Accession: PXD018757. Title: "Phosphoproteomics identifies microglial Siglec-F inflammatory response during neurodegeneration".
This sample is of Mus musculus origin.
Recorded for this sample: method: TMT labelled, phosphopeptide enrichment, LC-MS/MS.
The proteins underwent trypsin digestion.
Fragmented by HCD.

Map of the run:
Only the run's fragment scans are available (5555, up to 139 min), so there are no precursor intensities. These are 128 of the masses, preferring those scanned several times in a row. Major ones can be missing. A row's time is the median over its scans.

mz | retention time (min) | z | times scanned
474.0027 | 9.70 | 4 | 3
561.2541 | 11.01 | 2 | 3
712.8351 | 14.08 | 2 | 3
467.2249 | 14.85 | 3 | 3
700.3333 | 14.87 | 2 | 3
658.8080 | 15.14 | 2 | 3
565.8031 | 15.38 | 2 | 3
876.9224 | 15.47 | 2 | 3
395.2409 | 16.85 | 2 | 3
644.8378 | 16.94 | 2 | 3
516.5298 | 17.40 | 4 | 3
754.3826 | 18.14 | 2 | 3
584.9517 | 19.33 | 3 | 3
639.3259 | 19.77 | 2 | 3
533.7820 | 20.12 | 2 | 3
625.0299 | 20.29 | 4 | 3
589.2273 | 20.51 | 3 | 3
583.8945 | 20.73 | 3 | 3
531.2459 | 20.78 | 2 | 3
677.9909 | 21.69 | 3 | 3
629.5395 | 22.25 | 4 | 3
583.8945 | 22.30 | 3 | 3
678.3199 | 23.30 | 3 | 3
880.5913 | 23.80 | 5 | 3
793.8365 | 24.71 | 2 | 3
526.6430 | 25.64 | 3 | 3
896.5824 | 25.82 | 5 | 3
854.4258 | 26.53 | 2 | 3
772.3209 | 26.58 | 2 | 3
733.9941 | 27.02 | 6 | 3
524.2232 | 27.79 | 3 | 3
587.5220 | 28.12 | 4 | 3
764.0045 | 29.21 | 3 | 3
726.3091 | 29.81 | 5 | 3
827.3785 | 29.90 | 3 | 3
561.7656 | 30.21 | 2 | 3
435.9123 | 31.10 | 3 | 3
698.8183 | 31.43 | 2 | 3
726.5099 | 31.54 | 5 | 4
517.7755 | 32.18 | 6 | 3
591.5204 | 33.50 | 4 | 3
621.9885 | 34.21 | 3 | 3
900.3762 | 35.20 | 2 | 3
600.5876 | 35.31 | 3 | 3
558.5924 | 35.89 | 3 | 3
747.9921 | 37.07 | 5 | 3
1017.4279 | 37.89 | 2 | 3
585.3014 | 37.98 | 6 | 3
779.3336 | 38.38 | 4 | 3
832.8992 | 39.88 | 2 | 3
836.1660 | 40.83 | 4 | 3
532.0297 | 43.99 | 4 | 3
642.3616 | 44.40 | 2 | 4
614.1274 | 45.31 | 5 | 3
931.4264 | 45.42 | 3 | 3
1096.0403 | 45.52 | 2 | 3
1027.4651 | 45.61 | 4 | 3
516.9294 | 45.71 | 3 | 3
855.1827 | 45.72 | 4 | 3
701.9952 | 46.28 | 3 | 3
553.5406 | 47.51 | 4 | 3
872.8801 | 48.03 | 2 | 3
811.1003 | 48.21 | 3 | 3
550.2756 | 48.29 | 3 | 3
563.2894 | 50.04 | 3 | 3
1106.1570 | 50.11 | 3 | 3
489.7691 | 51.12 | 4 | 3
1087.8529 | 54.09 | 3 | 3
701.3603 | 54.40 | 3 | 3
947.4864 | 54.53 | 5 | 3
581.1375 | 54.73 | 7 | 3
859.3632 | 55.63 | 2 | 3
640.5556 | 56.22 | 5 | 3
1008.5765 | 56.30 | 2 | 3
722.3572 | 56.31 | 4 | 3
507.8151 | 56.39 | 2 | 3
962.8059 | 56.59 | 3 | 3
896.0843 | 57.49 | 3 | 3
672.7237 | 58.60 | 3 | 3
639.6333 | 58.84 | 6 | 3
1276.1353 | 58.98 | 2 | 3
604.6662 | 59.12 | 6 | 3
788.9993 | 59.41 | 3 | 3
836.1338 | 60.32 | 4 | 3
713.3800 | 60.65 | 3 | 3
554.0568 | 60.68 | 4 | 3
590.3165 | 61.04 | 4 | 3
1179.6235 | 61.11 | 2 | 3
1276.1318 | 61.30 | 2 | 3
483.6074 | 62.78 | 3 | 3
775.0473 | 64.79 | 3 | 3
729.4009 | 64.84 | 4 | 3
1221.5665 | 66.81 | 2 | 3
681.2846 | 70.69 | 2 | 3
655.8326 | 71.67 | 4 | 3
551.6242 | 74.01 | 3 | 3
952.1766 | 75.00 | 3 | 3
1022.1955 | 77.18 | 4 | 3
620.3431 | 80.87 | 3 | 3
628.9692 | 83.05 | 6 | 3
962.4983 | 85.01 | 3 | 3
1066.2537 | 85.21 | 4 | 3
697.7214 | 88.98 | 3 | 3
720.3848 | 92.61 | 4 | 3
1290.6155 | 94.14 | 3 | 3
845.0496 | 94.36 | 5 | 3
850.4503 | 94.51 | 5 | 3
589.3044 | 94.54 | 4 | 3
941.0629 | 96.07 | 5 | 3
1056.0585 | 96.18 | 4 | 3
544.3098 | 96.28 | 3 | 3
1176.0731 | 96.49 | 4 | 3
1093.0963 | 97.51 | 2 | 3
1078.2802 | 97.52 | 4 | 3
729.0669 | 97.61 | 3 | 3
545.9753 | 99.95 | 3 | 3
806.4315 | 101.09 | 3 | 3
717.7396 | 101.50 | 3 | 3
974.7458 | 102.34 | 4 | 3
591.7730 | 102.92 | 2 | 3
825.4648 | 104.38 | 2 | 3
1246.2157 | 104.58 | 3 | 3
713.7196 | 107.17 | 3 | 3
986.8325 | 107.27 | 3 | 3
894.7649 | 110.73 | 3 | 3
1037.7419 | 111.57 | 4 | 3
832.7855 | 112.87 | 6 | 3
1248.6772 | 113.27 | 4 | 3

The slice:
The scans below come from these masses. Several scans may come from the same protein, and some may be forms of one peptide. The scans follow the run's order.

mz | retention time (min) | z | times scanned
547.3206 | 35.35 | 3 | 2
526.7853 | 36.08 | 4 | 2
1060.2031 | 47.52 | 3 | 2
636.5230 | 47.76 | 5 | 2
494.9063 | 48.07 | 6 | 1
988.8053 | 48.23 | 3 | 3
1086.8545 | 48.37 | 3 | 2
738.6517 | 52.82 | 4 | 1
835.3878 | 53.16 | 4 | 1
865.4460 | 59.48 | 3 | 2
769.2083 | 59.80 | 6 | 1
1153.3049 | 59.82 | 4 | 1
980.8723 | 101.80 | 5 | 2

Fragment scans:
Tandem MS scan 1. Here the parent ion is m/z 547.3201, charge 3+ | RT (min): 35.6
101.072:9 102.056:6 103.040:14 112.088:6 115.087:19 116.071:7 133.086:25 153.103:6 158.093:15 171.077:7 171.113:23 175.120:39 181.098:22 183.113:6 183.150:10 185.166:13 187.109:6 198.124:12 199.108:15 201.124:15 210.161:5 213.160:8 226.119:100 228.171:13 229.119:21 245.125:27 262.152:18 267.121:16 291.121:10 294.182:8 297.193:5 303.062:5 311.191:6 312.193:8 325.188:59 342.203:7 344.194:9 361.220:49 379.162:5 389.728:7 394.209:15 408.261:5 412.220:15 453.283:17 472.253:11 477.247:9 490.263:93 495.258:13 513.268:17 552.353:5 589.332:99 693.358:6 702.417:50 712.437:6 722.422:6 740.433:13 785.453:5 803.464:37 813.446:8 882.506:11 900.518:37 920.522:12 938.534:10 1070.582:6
Peak annotations: y_1 at 175.120, y_4 at 490.263, y_5 at 589.332, y_6 at 702.417, y_1-NH3 at 158.093, y_4-H2O at 472.253, imm. E at 102.056, imm. R-NH3 at 112.088
Possible sequences:
* [TMT6plex]-LGT[Phospho]K[TMT6plex]IVSVER	0.35
From: Caveolae-associated protein 2 (Cavin2, Q63918), if the peptide is right

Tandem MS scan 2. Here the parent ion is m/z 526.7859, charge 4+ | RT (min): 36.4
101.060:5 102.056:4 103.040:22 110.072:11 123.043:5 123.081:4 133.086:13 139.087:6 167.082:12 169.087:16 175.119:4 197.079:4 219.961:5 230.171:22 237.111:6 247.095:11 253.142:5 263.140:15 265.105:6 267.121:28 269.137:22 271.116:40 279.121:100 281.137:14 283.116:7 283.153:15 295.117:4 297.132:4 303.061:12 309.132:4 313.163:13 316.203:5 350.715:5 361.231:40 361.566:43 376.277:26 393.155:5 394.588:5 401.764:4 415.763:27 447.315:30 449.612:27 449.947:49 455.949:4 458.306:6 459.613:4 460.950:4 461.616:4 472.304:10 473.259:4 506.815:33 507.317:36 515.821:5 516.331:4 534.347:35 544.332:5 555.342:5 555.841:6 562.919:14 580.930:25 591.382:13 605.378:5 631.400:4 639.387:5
Peak annotations: y_1 at 376.277, y_2 at 447.315, y_3 at 534.347, y_4 at 631.400, y_4 2+ at 316.203, b_2 at 473.259, b_3 2+ at 415.763, b_4 2+ at 472.304, y_3-H2O at 516.331, y_5-H3PO4 2+ at 350.715, b_5-H3PO4 2+ at 506.815, b_6-H3PO4 2+ at 555.342, imm. E at 102.056, cleaved tag at 230.171, b_5-H3PO4 2+ M+1 at 507.317, b_6-H3PO4 2+ M+1 at 555.841
Possible sequences:
* [TMT6plex]-NEK[TMT6plex]LS[Phospho]PVS[Phospho]PSAK[TMT6plex]	0.99
From: Ankyrin-2 (Ank2, Q8C8R3)

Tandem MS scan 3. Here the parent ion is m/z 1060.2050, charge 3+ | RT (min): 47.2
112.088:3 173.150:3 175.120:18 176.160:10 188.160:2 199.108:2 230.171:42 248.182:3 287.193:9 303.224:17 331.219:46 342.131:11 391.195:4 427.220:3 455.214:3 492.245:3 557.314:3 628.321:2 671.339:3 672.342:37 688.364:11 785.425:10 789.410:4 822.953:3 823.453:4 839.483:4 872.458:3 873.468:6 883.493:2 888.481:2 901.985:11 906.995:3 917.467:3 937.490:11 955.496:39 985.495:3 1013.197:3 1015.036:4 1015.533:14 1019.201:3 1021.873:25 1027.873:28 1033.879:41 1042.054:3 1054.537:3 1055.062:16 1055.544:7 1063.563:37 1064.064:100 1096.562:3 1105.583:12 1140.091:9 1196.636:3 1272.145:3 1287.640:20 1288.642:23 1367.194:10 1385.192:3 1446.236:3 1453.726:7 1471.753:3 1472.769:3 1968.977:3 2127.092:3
Peak annotations: y_1 at 175.120, y_3 at 391.195, y_4 at 492.245, y_6 at 688.364, y_7 at 789.410, y_8 at 917.467, y_11 at 1287.640, y_12 2+ at 822.953, y_14 2+ at 901.985, y_16 2+ at 1015.036, y_17 2+ at 1063.563, b_1 at 331.219, b_3 at 557.314, b_4 at 672.342, b_5 at 785.425, b_6 at 872.458, y_6-NH3 at 671.339, b_7-H3PO4 at 955.496, a_1 at 303.224, TP internal at 199.108, PED internal at 342.131, PEDI internal at 455.214, PPEGTK[TMT6plex] internal at 839.483, imm. R-NH3 at 112.088, cleaved tag at 230.171, y_12 2+ M+1 at 823.453, y_11 M+1 at 1288.642
Possible sequences:
* [TMT6plex]-TPEDIST[Phospho]PPEGTK[TMT6plex]PC[Carbamidomethyl]LQTPVTSER	0.98
From: Ankyrin-2 (Ank2, Q8C8R3)

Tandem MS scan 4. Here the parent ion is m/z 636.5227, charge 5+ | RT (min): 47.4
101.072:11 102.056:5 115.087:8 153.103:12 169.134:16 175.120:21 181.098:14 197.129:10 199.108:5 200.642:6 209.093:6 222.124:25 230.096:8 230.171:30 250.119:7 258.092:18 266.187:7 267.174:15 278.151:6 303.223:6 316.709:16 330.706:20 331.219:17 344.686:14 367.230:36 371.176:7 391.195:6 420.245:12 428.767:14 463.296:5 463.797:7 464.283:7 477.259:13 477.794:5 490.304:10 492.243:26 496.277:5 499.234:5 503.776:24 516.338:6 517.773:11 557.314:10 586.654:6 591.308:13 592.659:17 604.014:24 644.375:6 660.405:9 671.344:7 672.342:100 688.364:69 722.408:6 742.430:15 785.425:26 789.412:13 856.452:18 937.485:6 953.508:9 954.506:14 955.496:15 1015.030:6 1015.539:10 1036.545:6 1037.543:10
The same neutral mass as scan 3, at another charge and at about the same time. Recurring here: scan 3's b_4, b_5, y_1, y_3, y_4, y_6, y_7 and y_16 2+.
Peak annotations: y_1 at 175.120, y_3 at 391.195, y_4 at 492.243, y_5 at 591.308, y_6 at 688.364, y_6 2+ at 344.686, y_7 at 789.412, y_16 2+ at 1015.030, b_1 at 331.219, b_3 at 557.314, b_4 at 672.342, b_5 at 785.425, y_6-NH3 at 671.344, b_7-H3PO4 at 955.496, a_1 at 303.223, PC[Carbamidomethyl]L internal at 371.176, PC[Carbamidomethyl]LQ internal at 499.234, GTK[TMT6plex] internal at 516.338, PEGTK[TMT6plex] internal at 742.430, imm. Q at 101.072, imm. E at 102.056, cleaved tag at 230.171, y_16 2+ M+1 at 1015.539
Possible sequences:
* [TMT6plex]-TPEDIST[Phospho]PPEGTK[TMT6plex]PC[Carbamidomethyl]LQTPVTSER	0.75
* [TMT6plex]-TPEDIS[Phospho]TPPEGTK[TMT6plex]PC[Carbamidomethyl]LQTPVTSER	0.20
Too few site-determining ions to place the modification firmly.
From: Ankyrin-2 (Ank2, Q8C8R3)

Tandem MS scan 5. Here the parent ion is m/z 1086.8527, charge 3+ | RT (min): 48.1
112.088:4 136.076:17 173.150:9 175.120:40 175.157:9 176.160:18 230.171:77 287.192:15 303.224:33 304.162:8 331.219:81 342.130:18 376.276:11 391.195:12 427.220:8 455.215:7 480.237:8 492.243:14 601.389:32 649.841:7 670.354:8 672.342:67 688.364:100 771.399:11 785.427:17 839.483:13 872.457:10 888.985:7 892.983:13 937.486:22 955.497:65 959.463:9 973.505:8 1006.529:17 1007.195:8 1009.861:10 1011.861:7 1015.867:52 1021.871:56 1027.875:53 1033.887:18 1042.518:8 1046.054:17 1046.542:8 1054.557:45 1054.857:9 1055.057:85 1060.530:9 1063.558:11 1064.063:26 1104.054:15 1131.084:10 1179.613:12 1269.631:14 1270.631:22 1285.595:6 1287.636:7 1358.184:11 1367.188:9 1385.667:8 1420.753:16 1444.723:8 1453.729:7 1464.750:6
Against scan 3, the neutral mass is about 79.94 Da heavier. The peaks in common include scan 3's b_1, b_4, b_5, b_6, y_1, y_3, y_4 and y_6.
Peak annotations: y_1 at 175.120, y_2 at 304.162, y_3 at 391.195, y_4 at 492.243, y_6 at 688.364, b_1 at 331.219, b_4 at 672.342, b_5 at 785.427, b_6 at 872.457, y_6-H2O at 670.354, y_7-H3PO4 at 771.399, y_11-H3PO4 at 1269.631, y_14-H3PO4 2+ at 892.983, y_17-H3PO4 2+ at 1054.557, y_20-NH3 2+ at 1285.595, b_7-H3PO4 at 955.497, a_1 at 303.224, PED internal at 342.130, PEDI internal at 455.215, PPEGTK[TMT6plex] internal at 839.483, imm. R-NH3 at 112.088, cleaved tag at 230.171, y_17-H3PO4 2+ M+1 at 1055.057, y_11-H3PO4 M+1 at 1270.631
Possible sequences:
* [TMT6plex]-TPEDIST[Phospho]PPEGTK[TMT6plex]PC[Carbamidomethyl]LQT[Phospho]PVTSER	0.90
* [TMT6plex]-TPEDIST[Phospho]PPEGT[Phospho]K[TMT6plex]PC[Carbamidomethyl]LQTPVTSER	0.05
Too few site-determining ions to place the modification firmly.
From: Ankyrin-2 (Ank2, Q8C8R3)

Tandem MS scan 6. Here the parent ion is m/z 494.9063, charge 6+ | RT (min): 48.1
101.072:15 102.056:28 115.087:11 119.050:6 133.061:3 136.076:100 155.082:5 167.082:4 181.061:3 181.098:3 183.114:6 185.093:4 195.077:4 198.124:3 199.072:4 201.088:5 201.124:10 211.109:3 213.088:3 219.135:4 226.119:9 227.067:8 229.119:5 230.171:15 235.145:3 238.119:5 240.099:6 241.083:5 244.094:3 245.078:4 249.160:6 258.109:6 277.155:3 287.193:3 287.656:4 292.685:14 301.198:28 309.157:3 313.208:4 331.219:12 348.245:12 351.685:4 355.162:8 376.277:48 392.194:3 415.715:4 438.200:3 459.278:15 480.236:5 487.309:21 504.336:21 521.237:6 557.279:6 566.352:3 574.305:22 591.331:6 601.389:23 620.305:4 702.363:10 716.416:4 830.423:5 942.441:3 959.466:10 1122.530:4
Peak annotations: y_1 at 376.277, y_2 at 504.336, y_3 at 601.389, y_3 2+ at 301.198, y_4 at 716.416, b_1 at 331.219, b_2 at 459.278, b_3 at 574.305, b_4 at 702.363, b_5 at 830.423, b_6 at 959.466, b_7 at 1122.530, y_2-NH3 at 487.309, y_3-NH3 2+ at 292.685, b_3-NH3 at 557.279, b_6-NH3 at 942.441, PG internal at 155.082, VT-H2O internal at 183.114, DP-CO internal at 185.093, PQ-CO internal at 198.124, AE internal at 201.088, VT internal at 201.124, EV-H2O internal at 211.109, DP internal at 213.088, PQ internal at 226.119, ED-H2O internal at 227.067, EV internal at 229.119, QE-H2O internal at 240.099, QD internal at 244.094, ED internal at 245.078, QE internal at 258.109, PGAE internal at 355.162, imm. Q at 101.072, imm. E at 102.056, imm. Y at 136.076, cleaved tag at 230.171
Possible sequences:
* [TMT6plex]-TQDQQEYYVTT[Phospho]PGAEVEDPQK[TMT6plex]	0.60
* [TMT6plex]-TQDQQEYY[Phospho]VTTPGAEVEDPQK[TMT6plex]	0.20
* [TMT6plex]-TQDQQEYYVT[Phospho]TPGAEVEDPQK[TMT6plex]	0.15
Too few site-determining ions to place the modification firmly.
From: Ankyrin-2 (Ank2, Q8C8R3)

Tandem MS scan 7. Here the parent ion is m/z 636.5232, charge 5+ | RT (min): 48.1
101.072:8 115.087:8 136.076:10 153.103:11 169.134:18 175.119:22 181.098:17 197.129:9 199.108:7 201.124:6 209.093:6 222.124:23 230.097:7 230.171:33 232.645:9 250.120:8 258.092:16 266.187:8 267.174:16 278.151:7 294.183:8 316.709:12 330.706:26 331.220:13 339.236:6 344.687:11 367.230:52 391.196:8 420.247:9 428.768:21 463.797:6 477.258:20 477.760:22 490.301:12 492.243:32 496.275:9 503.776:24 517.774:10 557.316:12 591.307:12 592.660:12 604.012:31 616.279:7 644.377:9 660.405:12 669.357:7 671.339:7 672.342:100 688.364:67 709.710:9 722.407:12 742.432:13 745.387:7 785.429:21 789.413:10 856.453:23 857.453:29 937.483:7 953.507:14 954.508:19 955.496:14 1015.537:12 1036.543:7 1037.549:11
Same neutral mass as scan 3, in a different charge state. The peaks in common include scan 3's b_3, b_4, b_5, y_1, y_3, y_4, y_6 and y_7.
Peak annotations: y_1 at 175.119, y_3 at 391.196, y_4 at 492.243, y_5 at 591.307, y_6 at 688.364, y_6 2+ at 344.687, y_7 at 789.413, b_1 at 331.220, b_3 at 557.316, b_4 at 672.342, b_5 at 785.429, y_6-NH3 at 671.339, b_7-H3PO4 at 955.496, b_13-H2O 2+ at 937.483, PEGTK[TMT6plex] internal at 742.432, imm. Q at 101.072, cleaved tag at 230.171
Possible sequences:
* [TMT6plex]-TPEDIST[Phospho]PPEGTK[TMT6plex]PC[Carbamidomethyl]LQTPVTSER	0.65
* [TMT6plex]-TPEDIS[Phospho]TPPEGTK[TMT6plex]PC[Carbamidomethyl]LQTPVTSER	0.15
* [TMT6plex]-TPEDISTPPEGT[Phospho]K[TMT6plex]PC[Carbamidomethyl]LQTPVTSER	0.05
Too few site-determining ions to place the modification firmly.
From: Ankyrin-2 (Ank2, Q8C8R3)

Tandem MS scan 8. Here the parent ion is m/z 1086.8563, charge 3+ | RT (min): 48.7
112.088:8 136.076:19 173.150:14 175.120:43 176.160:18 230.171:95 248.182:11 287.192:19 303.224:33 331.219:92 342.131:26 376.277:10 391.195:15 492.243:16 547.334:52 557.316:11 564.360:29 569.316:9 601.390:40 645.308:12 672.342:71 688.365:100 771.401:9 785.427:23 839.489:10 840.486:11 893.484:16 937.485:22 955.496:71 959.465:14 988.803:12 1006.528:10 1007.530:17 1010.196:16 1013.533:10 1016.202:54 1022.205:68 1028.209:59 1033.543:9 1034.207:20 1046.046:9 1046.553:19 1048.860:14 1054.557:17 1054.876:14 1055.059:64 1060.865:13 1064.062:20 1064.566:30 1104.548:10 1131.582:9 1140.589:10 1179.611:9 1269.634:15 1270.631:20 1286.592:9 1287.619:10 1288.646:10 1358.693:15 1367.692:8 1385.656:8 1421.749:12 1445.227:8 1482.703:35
Same precursor as scan 5. The peaks in common include scan 5's b_1, b_4, b_5, y_1, y_3, y_4 and y_6.
Peak annotations: y_1 at 175.120, y_3 at 391.195, y_4 at 492.243, y_6 at 688.365, b_1 at 331.219, b_3 at 557.316, b_4 at 672.342, b_5 at 785.427, y_7-H3PO4 at 771.401, y_11-H3PO4 at 1269.634, y_17-H3PO4 2+ at 1054.557, b_7-H3PO4 at 955.496, a_1 at 303.224, PED internal at 342.131, PPEGTK[TMT6plex] internal at 839.489, imm. R-NH3 at 112.088, cleaved tag at 230.171, PPEGTK[TMT6plex] internal M+1 at 840.486, y_11-H3PO4 M+1 at 1270.631
Possible sequences:
* [TMT6plex]-TPEDIST[Phospho]PPEGTK[TMT6plex]PC[Carbamidomethyl]LQT[Phospho]PVTSER	0.60
* [TMT6plex]-TPEDIS[Phospho]TPPEGTK[TMT6plex]PC[Carbamidomethyl]LQT[Phospho]PVTSER	0.30
Too few site-determining ions to place the modification firmly.
From: Ankyrin-2 (Ank2, Q8C8R3)

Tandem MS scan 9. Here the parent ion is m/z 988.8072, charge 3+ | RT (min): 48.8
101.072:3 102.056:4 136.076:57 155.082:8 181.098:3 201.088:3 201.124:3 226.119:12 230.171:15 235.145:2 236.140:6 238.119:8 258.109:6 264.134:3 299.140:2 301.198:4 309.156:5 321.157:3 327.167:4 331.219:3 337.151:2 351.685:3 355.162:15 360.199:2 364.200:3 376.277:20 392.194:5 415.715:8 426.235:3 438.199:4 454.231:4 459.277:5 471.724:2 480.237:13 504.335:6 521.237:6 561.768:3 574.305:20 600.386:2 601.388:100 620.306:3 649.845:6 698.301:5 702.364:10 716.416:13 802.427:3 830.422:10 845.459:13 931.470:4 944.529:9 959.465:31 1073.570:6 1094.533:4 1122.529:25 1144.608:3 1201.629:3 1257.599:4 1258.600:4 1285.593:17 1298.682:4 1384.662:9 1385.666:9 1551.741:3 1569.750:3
Peak annotations: y_1 at 376.277, y_2 at 504.335, y_3 at 601.388, y_3 2+ at 301.198, y_4 at 716.416, y_5 at 845.459, y_6 at 944.529, y_7 at 1073.570, y_8 at 1144.608, y_9 at 1201.629, y_10 at 1298.682, y_10 2+ at 649.845, b_1 at 331.219, b_2 at 459.277, b_3 at 574.305, b_4 at 702.364, b_5 at 830.422, b_6 at 959.465, b_7 at 1122.529, b_8 at 1285.593, b_9 at 1384.662, a_5 at 802.427, a_6 at 931.470, a_7 at 1094.533, a_8 at 1257.599, PG internal at 155.082, AE internal at 201.088, VT internal at 201.124, PQ internal at 226.119, QE internal at 258.109, PGAE internal at 355.162, PGAEV internal at 454.231, imm. Q at 101.072, imm. E at 102.056, imm. Y at 136.076, cleaved tag at 230.171, a_8 M+1 at 1258.600, b_9 M+1 at 1385.666
Possible sequences:
* [TMT6plex]-TQDQQEYYVTT[Phospho]PGAEVEDPQK[TMT6plex]	0.75
* [TMT6plex]-TQDQQEYYVT[Phospho]TPGAEVEDPQK[TMT6plex]	0.20
Too few site-determining ions to place the modification firmly.
From: Ankyrin-2 (Ank2, Q8C8R3)

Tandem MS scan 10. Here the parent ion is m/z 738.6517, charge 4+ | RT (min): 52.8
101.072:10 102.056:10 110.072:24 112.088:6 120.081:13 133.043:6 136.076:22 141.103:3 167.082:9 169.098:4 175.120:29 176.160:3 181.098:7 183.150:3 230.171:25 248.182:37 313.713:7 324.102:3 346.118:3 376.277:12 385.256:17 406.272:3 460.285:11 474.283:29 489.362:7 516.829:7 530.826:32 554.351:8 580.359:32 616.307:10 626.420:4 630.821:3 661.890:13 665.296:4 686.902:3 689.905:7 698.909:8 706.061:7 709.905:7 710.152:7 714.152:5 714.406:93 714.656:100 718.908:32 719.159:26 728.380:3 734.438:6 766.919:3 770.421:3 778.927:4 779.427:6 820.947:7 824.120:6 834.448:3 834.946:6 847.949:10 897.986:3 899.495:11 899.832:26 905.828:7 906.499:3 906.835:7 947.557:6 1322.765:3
Peak annotations: y_1 at 175.120, y_3 at 385.256, b_5 at 947.557, b_5 2+ at 474.283, b_6 2+ at 530.826, b_7 2+ at 580.359, b_8 at 1322.765, b_8 2+ at 661.890, b_10 2+ at 770.421, b_11 2+ at 834.448, y_5-H3PO4 2+ at 406.272, y_12-H3PO4 2+ at 847.949, parent-H3PO4 4+ at 714.152, C[Carbamidomethyl]GQ internal at 346.118, imm. Q at 101.072, imm. E at 102.056, imm. R-NH3 at 112.088, imm. F at 120.081, imm. C(cam) at 133.043, imm. Y at 136.076, cleaved tag at 230.171, b_11 2+ M+1 at 834.946
Possible sequences:
* [TMT6plex]-K[TMT6plex]SSGEIVYC[Carbamidomethyl]GQVFEK[TMT6plex]S[Phospho]PLR	0.99
From: Large ribosomal subunit protein eL20 (Rpl18a, P62717)

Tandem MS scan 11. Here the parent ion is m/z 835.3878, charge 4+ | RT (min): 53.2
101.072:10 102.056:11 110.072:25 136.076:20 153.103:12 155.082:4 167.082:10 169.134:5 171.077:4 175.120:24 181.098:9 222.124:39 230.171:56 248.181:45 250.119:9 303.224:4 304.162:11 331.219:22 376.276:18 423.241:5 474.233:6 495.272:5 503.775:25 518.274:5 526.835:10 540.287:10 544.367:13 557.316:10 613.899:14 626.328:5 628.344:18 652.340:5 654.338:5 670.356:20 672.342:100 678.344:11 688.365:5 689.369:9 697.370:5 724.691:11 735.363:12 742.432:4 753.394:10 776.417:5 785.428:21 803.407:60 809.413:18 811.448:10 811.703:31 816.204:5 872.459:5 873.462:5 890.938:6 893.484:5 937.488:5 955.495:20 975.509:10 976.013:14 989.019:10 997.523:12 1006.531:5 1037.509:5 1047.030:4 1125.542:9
Peak annotations: y_1 at 175.120, y_2 at 304.162, b_1 at 331.219, b_3 at 557.316, b_4 at 672.342, b_5 at 785.428, b_6 at 872.459, y_4-H3PO4 at 474.233, y_6-H3PO4 at 670.356, b_4-H2O at 654.338, b_7-H3PO4 at 955.495, a_1 at 303.224, PEGTK[TMT6plex] internal at 742.432, imm. Q at 101.072, imm. E at 102.056, cleaved tag at 230.171, b_6 M+1 at 873.462
Possible sequences:
* [TMT6plex]-TPEDIST[Phospho]PPEGTK[TMT6plex]PC[Carbamidomethyl]LQT[Phospho]PVTS[Phospho]ER	0.45
* [TMT6plex]-TPEDIST[Phospho]PPEGTK[TMT6plex]PC[Carbamidomethyl]LQT[Phospho]PVT[Phospho]SER	0.20
* [TMT6plex]-TPEDISTPPEGT[Phospho]K[TMT6plex]PC[Carbamidomethyl]LQT[Phospho]PVTS[Phospho]ER	0.05
* [TMT6plex]-TPEDIST[Phospho]PPEGT[Phospho]K[TMT6plex]PC[Carbamidomethyl]LQT[Phospho]PVTSER	0.05
Too few site-determining ions to place the modification firmly.
From: Ankyrin-2 (Ank2, Q8C8R3), if the peptide is right

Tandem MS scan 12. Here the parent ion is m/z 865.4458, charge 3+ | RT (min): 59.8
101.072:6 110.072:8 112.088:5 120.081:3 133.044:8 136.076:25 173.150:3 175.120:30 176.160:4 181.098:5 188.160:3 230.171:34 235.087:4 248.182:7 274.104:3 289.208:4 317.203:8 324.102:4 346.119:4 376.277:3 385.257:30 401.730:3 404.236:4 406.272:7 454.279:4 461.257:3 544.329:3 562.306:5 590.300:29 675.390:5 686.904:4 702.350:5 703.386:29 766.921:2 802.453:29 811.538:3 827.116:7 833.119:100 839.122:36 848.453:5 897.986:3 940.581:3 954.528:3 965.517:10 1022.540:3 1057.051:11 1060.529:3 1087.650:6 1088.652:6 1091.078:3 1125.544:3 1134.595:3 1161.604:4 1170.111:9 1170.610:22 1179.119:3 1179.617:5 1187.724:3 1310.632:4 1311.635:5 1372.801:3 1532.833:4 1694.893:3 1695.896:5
Compared with scan 10, this peptide measures about 357.26 Da lighter. The peaks in common include that scan's y_1 and y_3. Moved by the same mass: scan 10's b_5 to 590.300 (b_4 here), b_8 to 965.517 (b_7 here).
Peak annotations: y_1 at 175.120, y_3 at 385.257, b_1 at 317.203, b_2 at 404.236, b_3 at 461.257, b_4 at 590.300, b_5 at 703.386, b_6 at 802.453, b_7 at 965.517, b_8 at 1125.544, b_10 at 1310.632, y_4-H3PO4 at 454.279, y_5-H3PO4 at 811.538, y_5-H3PO4 2+ at 406.272, y_6-H3PO4 at 940.581, y_7-H3PO4 at 1087.650, y_7-H3PO4 2+ at 544.329, y_12-H3PO4 at 1694.893, a_1 at 289.208, a_4 at 562.306, a_5 at 675.390, SGE internal at 274.104, C[Carbamidomethyl]GQ internal at 346.119, imm. Q at 101.072, imm. R-NH3 at 112.088, imm. F at 120.081, imm. C(cam) at 133.044, imm. Y at 136.076, cleaved tag at 230.171, y_7-H3PO4 M+1 at 1088.652, b_10 M+1 at 1311.635
Possible sequences:
* [TMT6plex]-SSGEIVYC[Carbamidomethyl]GQVFEK[TMT6plex]S[Phospho]PLR	0.99
From: Large ribosomal subunit protein eL20 (Rpl18a, P62717)

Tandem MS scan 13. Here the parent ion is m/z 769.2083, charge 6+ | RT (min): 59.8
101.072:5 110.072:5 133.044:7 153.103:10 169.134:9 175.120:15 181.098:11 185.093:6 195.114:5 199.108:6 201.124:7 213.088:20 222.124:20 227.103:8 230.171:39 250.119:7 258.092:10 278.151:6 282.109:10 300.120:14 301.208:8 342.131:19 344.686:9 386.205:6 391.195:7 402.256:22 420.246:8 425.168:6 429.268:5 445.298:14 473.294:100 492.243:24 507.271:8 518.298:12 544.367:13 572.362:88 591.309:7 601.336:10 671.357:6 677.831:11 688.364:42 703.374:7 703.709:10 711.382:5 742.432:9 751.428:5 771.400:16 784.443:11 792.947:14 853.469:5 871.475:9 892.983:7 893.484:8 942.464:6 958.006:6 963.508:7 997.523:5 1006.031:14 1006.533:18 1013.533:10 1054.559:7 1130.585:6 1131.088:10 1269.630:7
Relative to scan 5, this peptide measures about 1351.67 Da heavier. Shared peaks include that scan's y_1, y_3, y_4 and y_6.
Peak annotations: y_1 at 175.120, y_3 at 391.195, y_4 at 492.243, y_5 at 591.309, y_6 at 688.364, y_6 2+ at 344.686, b_1 at 301.208, b_2 at 402.256, b_3 at 473.294, b_4 at 572.362, b_6 at 784.443, b_7 at 871.475, b_10 2+ at 751.428, y_7-H3PO4 at 771.400, y_7-H3PO4 2+ at 386.205, y_11-H3PO4 at 1269.630, y_14-H3PO4 2+ at 892.983, y_16-H3PO4 2+ at 1006.031, y_17-H3PO4 2+ at 1054.559, b_7-H2O at 853.469, b_11-H3PO4 2+ at 792.947, b_14-H3PO4 2+ at 963.508, a_3 at 445.298, a_4 at 544.367, PD-CO internal at 185.093, PP internal at 195.114, PE-CO internal at 199.108, SL internal at 201.124, PD internal at 213.088, PE internal at 227.103, PC[Carbamidomethyl] internal at 258.092, PDS-H2O internal at 282.109, PDS internal at 300.120, PED internal at 342.131, C[Carbamidomethyl]K[TMT6plex] internal at 518.298, PEGTK[TMT6plex] internal at 742.432, imm. Q at 101.072, imm. C(cam) at 133.044, cleaved tag at 230.171, y_14-H3PO4 2+ M+1 at 893.484, y_16-H3PO4 2+ M+1 at 1006.533
Possible sequences:
* [TMT6plex]-ATAVPDSLC[Carbamidomethyl]K[TMT6plex]T[Phospho]PEDIST[Phospho]PPEGTK[TMT6plex]PC[Carbamidomethyl]LQT[Phospho]PVTSER	0.75
* [TMT6plex]-ATAVPDSLC[Carbamidomethyl]K[TMT6plex]T[Phospho]PEDIS[Phospho]TPPEGTK[TMT6plex]PC[Carbamidomethyl]LQT[Phospho]PVTSER	0.20
Too few site-determining ions to place the modification firmly.
From: Ankyrin-2 (Ank2, Q8C8R3)

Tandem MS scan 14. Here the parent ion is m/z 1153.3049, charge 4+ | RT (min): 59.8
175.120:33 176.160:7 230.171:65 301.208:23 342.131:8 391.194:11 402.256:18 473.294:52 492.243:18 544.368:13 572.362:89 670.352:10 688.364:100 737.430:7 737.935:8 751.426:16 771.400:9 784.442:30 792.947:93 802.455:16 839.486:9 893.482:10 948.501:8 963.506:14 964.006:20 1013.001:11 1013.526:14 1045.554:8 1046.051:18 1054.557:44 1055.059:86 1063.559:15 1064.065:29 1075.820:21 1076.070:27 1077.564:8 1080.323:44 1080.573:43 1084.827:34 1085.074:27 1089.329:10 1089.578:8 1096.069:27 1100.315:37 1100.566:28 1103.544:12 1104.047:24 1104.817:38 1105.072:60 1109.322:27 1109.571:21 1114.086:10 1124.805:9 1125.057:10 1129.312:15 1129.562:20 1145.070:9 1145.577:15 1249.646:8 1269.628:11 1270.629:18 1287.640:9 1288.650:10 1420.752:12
Peak annotations: y_1 at 175.120, y_3 at 391.194, y_4 at 492.243, y_6 at 688.364, y_17 2+ at 1103.544, b_1 at 301.208, b_2 at 402.256, b_3 at 473.294, b_4 at 572.362, b_6 at 784.442, b_10 2+ at 751.426, y_6-H2O at 670.352, y_7-H3PO4 at 771.400, y_11-H3PO4 at 1269.628, y_17-H3PO4 2+ at 1054.557, y_18-H3PO4 2+ at 1145.070, b_11-H3PO4 2+ at 792.947, b_14-H3PO4 2+ at 963.506, b_16-H3PO4 2+ at 1063.559, b_16-NH3 2+ at 1104.047, a_4 at 544.368, PED internal at 342.131, PPEGTK[TMT6plex] internal at 839.486, cleaved tag at 230.171, b_14-H3PO4 2+ M+1 at 964.006, y_17-H3PO4 2+ M+1 at 1055.059, b_16-H3PO4 2+ M+1 at 1064.065, y_18-H3PO4 2+ M+1 at 1145.577
Possible sequences:
* [TMT6plex]-ATAVPDSLC[Carbamidomethyl]K[TMT6plex]T[Phospho]PEDIST[Phospho]PPEGTK[TMT6plex]PC[Carbamidomethyl]LQT[Phospho]PVTSER	0.40
* [TMT6plex]-ATAVPDS[Phospho]LC[Carbamidomethyl]K[TMT6plex]TPEDIST[Phospho]PPEGTK[TMT6plex]PC[Carbamidomethyl]LQT[Phospho]PVTSER	0.25
* [TMT6plex]-ATAVPDSLC[Carbamidomethyl]K[TMT6plex]T[Phospho]PEDIST[Phospho]PPEGT[Phospho]K[TMT6plex]PC[Carbamidomethyl]LQTPVTSER	0.05
* [TMT6plex]-ATAVPDSLC[Carbamidomethyl]K[TMT6plex]T[Phospho]PEDIS[Phospho]TPPEGTK[TMT6plex]PC[Carbamidomethyl]LQT[Phospho]PVTSER	0.05
Too few site-determining ions to place the modification firmly.
From: Ankyrin-2 (Ank2, Q8C8R3), if the peptide is right

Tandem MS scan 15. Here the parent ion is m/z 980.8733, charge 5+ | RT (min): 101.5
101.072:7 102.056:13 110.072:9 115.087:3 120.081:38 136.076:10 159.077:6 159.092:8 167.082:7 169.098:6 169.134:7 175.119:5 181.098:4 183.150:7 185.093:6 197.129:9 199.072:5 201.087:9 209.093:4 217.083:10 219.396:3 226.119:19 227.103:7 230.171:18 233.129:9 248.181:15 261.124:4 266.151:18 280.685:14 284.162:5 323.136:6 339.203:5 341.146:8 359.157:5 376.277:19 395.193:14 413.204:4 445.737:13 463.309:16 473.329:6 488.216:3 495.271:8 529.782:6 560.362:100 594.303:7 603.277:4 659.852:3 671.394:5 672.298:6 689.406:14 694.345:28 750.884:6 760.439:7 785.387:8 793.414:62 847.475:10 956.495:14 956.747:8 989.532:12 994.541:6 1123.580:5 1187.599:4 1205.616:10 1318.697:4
Peak annotations: y_1 at 376.277, y_2 at 463.309, y_3 at 560.362, y_3 2+ at 280.685, y_4 at 689.406, y_5 at 760.439, y_6 at 847.475, y_7 at 994.541, b_4 at 694.345, b_5 at 793.414, b_7 at 989.532, b_9 at 1205.616, b_10 at 1318.697, y_4-H2O at 671.394, b_9-H2O at 1187.599, SA internal at 159.077, PS-H2O internal at 167.082, VP-CO internal at 169.134, PS internal at 185.093, VP internal at 197.129, SE-H2O internal at 199.072, AE internal at 201.087, EP-H2O internal at 209.093, SE internal at 217.083, PQ internal at 226.119, EP internal at 227.103, PY-CO internal at 233.129, PY internal at 261.124, PVS-H2O internal at 266.151, PVS internal at 284.162, PQI internal at 339.203, DPQ internal at 341.146, PSSS internal at 359.157, PVSE internal at 413.204, PYENV internal at 603.277, imm. Q at 101.072, imm. E at 102.056, imm. F at 120.081, imm. Y at 136.076, cleaved tag at 230.171
Possible sequences:
* [TMT6plex]-FAMDVPVSELAETDENSDPQIIS[Phospho]PYENVPSSSFFSAEPSK[TMT6plex] with an M+1 precursor	0.30
* [TMT6plex]-FAMDVPVSELAETDENSDPQIISPYENVPS[Phospho]SSFFSAEPSK[TMT6plex] with an M+1 precursor	0.10
* [TMT6plex]-FAMDVPVSELAETDENS[Phospho]DPQIISPYENVPSSSFFSAEPSK[TMT6plex] with an M+1 precursor	0.10
* [TMT6plex]-FAMDVPVSELAETDENSDPQIISPYENVPSS[Phospho]SFFSAEPSK[TMT6plex] with an M+1 precursor	0.10
Too few site-determining ions to place the modification firmly.
From: Ankyrin-2 (Ank2, Q8C8R3), if the peptide is right

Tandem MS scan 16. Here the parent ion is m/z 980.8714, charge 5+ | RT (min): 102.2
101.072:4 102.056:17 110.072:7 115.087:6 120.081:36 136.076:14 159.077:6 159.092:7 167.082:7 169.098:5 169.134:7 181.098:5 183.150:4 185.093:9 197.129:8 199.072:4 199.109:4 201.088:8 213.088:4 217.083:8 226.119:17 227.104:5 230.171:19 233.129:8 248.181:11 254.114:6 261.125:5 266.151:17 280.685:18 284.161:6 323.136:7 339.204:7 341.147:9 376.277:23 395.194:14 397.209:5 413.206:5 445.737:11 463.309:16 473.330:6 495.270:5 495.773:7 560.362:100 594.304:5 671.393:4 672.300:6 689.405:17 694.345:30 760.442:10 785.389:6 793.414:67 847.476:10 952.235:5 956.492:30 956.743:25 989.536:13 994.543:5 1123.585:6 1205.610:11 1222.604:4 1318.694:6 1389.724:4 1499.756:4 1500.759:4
Peak annotations: y_1 at 376.277, y_2 at 463.309, y_3 at 560.362, y_3 2+ at 280.685, y_4 at 689.405, y_5 at 760.442, y_6 at 847.476, y_7 at 994.543, y_12 at 1499.756, b_4 at 694.345, b_5 at 793.414, b_7 at 989.536, b_9 at 1205.610, b_10 at 1318.694, b_11 at 1389.724, y_4-H2O at 671.393, b_12-H2O at 1500.759, SA internal at 159.077, PS-H2O internal at 167.082, VP-CO internal at 169.134, PS internal at 185.093, VP internal at 197.129, SE-H2O internal at 199.072, EP-CO internal at 199.109, AE internal at 201.088, DP internal at 213.088, SE internal at 217.083, PQ internal at 226.119, EP internal at 227.104, PY-CO internal at 233.129, PY internal at 261.125, PVS-H2O internal at 266.151, PVS internal at 284.161, PQI internal at 339.204, DPQ internal at 341.147, PVSE internal at 413.206, imm. Q at 101.072, imm. E at 102.056, imm. F at 120.081, imm. Y at 136.076, cleaved tag at 230.171
Possible sequences:
* [TMT6plex]-FAMDVPVSELAETDENSDPQIIS[Phospho]PYENVPSSSFFSAEPSK[TMT6plex] with an M+1 precursor	0.45
* [TMT6plex]-FAMDVPVSELAETDENS[Phospho]DPQIISPYENVPSSSFFSAEPSK[TMT6plex] with an M+1 precursor	0.10
* [TMT6plex]-FAMDVPVSELAETDENSDPQIISPY[Phospho]ENVPSSSFFSAEPSK[TMT6plex] with an M+1 precursor	0.10
* [TMT6plex]-FAMDVPVSELAET[Phospho]DENSDPQIISPYENVPSSSFFSAEPSK[TMT6plex] with an M+1 precursor	0.10
Too few site-determining ions to place the modification firmly.
From: Ankyrin-2 (Ank2, Q8C8R3), if the peptide is right

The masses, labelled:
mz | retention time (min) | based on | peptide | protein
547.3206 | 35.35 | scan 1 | [TMT6plex]-LGT[Phospho]K[TMT6plex]IVSVER (only a guess) | Cavin2, if the peptide is right
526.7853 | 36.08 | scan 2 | [TMT6plex]-NEK[TMT6plex]LS[Phospho]PVS[Phospho]PSAK[TMT6plex] | Ank2
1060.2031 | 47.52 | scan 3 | [TMT6plex]-TPEDIST[Phospho]PPEGTK[TMT6plex]PC[Carbamidomethyl]LQTPVTSER | Ank2
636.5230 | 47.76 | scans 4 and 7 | [TMT6plex]-TPEDIST[Phospho]PPEGTK[TMT6plex]PC[Carbamidomethyl]LQTPVTSER (site uncertain) | Ank2
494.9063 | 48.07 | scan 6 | [TMT6plex]-TQDQQEYYVTT[Phospho]PGAEVEDPQK[TMT6plex] (site uncertain) | Ank2
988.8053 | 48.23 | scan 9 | [TMT6plex]-TQDQQEYYVTT[Phospho]PGAEVEDPQK[TMT6plex] (site uncertain) | Ank2
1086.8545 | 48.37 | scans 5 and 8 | [TMT6plex]-TPEDIST[Phospho]PPEGTK[TMT6plex]PC[Carbamidomethyl]LQT[Phospho]PVTSER (site uncertain) | Ank2
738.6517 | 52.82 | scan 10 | [TMT6plex]-K[TMT6plex]SSGEIVYC[Carbamidomethyl]GQVFEK[TMT6plex]S[Phospho]PLR | Rpl18a
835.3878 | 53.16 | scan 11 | [TMT6plex]-TPEDIST[Phospho]PPEGTK[TMT6plex]PC[Carbamidomethyl]LQT[Phospho]PVTS[Phospho]ER (only a guess) | Ank2, if the peptide is right
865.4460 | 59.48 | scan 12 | [TMT6plex]-SSGEIVYC[Carbamidomethyl]GQVFEK[TMT6plex]S[Phospho]PLR | Rpl18a
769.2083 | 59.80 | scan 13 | [TMT6plex]-ATAVPDSLC[Carbamidomethyl]K[TMT6plex]T[Phospho]PEDIST[Phospho]PPEGTK[TMT6plex]PC[Carbamidomethyl]LQT[Phospho]PVTSER (site uncertain) | Ank2
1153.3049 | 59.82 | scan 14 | [TMT6plex]-ATAVPDSLC[Carbamidomethyl]K[TMT6plex]T[Phospho]PEDIST[Phospho]PPEGTK[TMT6plex]PC[Carbamidomethyl]LQT[Phospho]PVTSER (only a guess) | Ank2, if the peptide is right
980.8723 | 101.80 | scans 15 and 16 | [TMT6plex]-FAMDVPVSELAETDENSDPQIIS[Phospho]PYENVPSSSFFSAEPSK[TMT6plex] with an M+1 precursor (only a guess) | Ank2, if the peptide is right

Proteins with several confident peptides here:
- Scans 2, 3, 4, 5, 6, 7, 8, 9 and 13: 4 peptides of Ankyrin-2 (Ank2, Q8C8R3). These scans cover residues 1812-1823 and 3708-3762 of its 3898 residues. Scans 11, 14, 15 and 16 may belong here too.
- Scans 10 and 12: 2 peptides of Large ribosomal subunit protein eL20 (Rpl18a, P62717). These scans cover residues 56-74 of its 176 residues.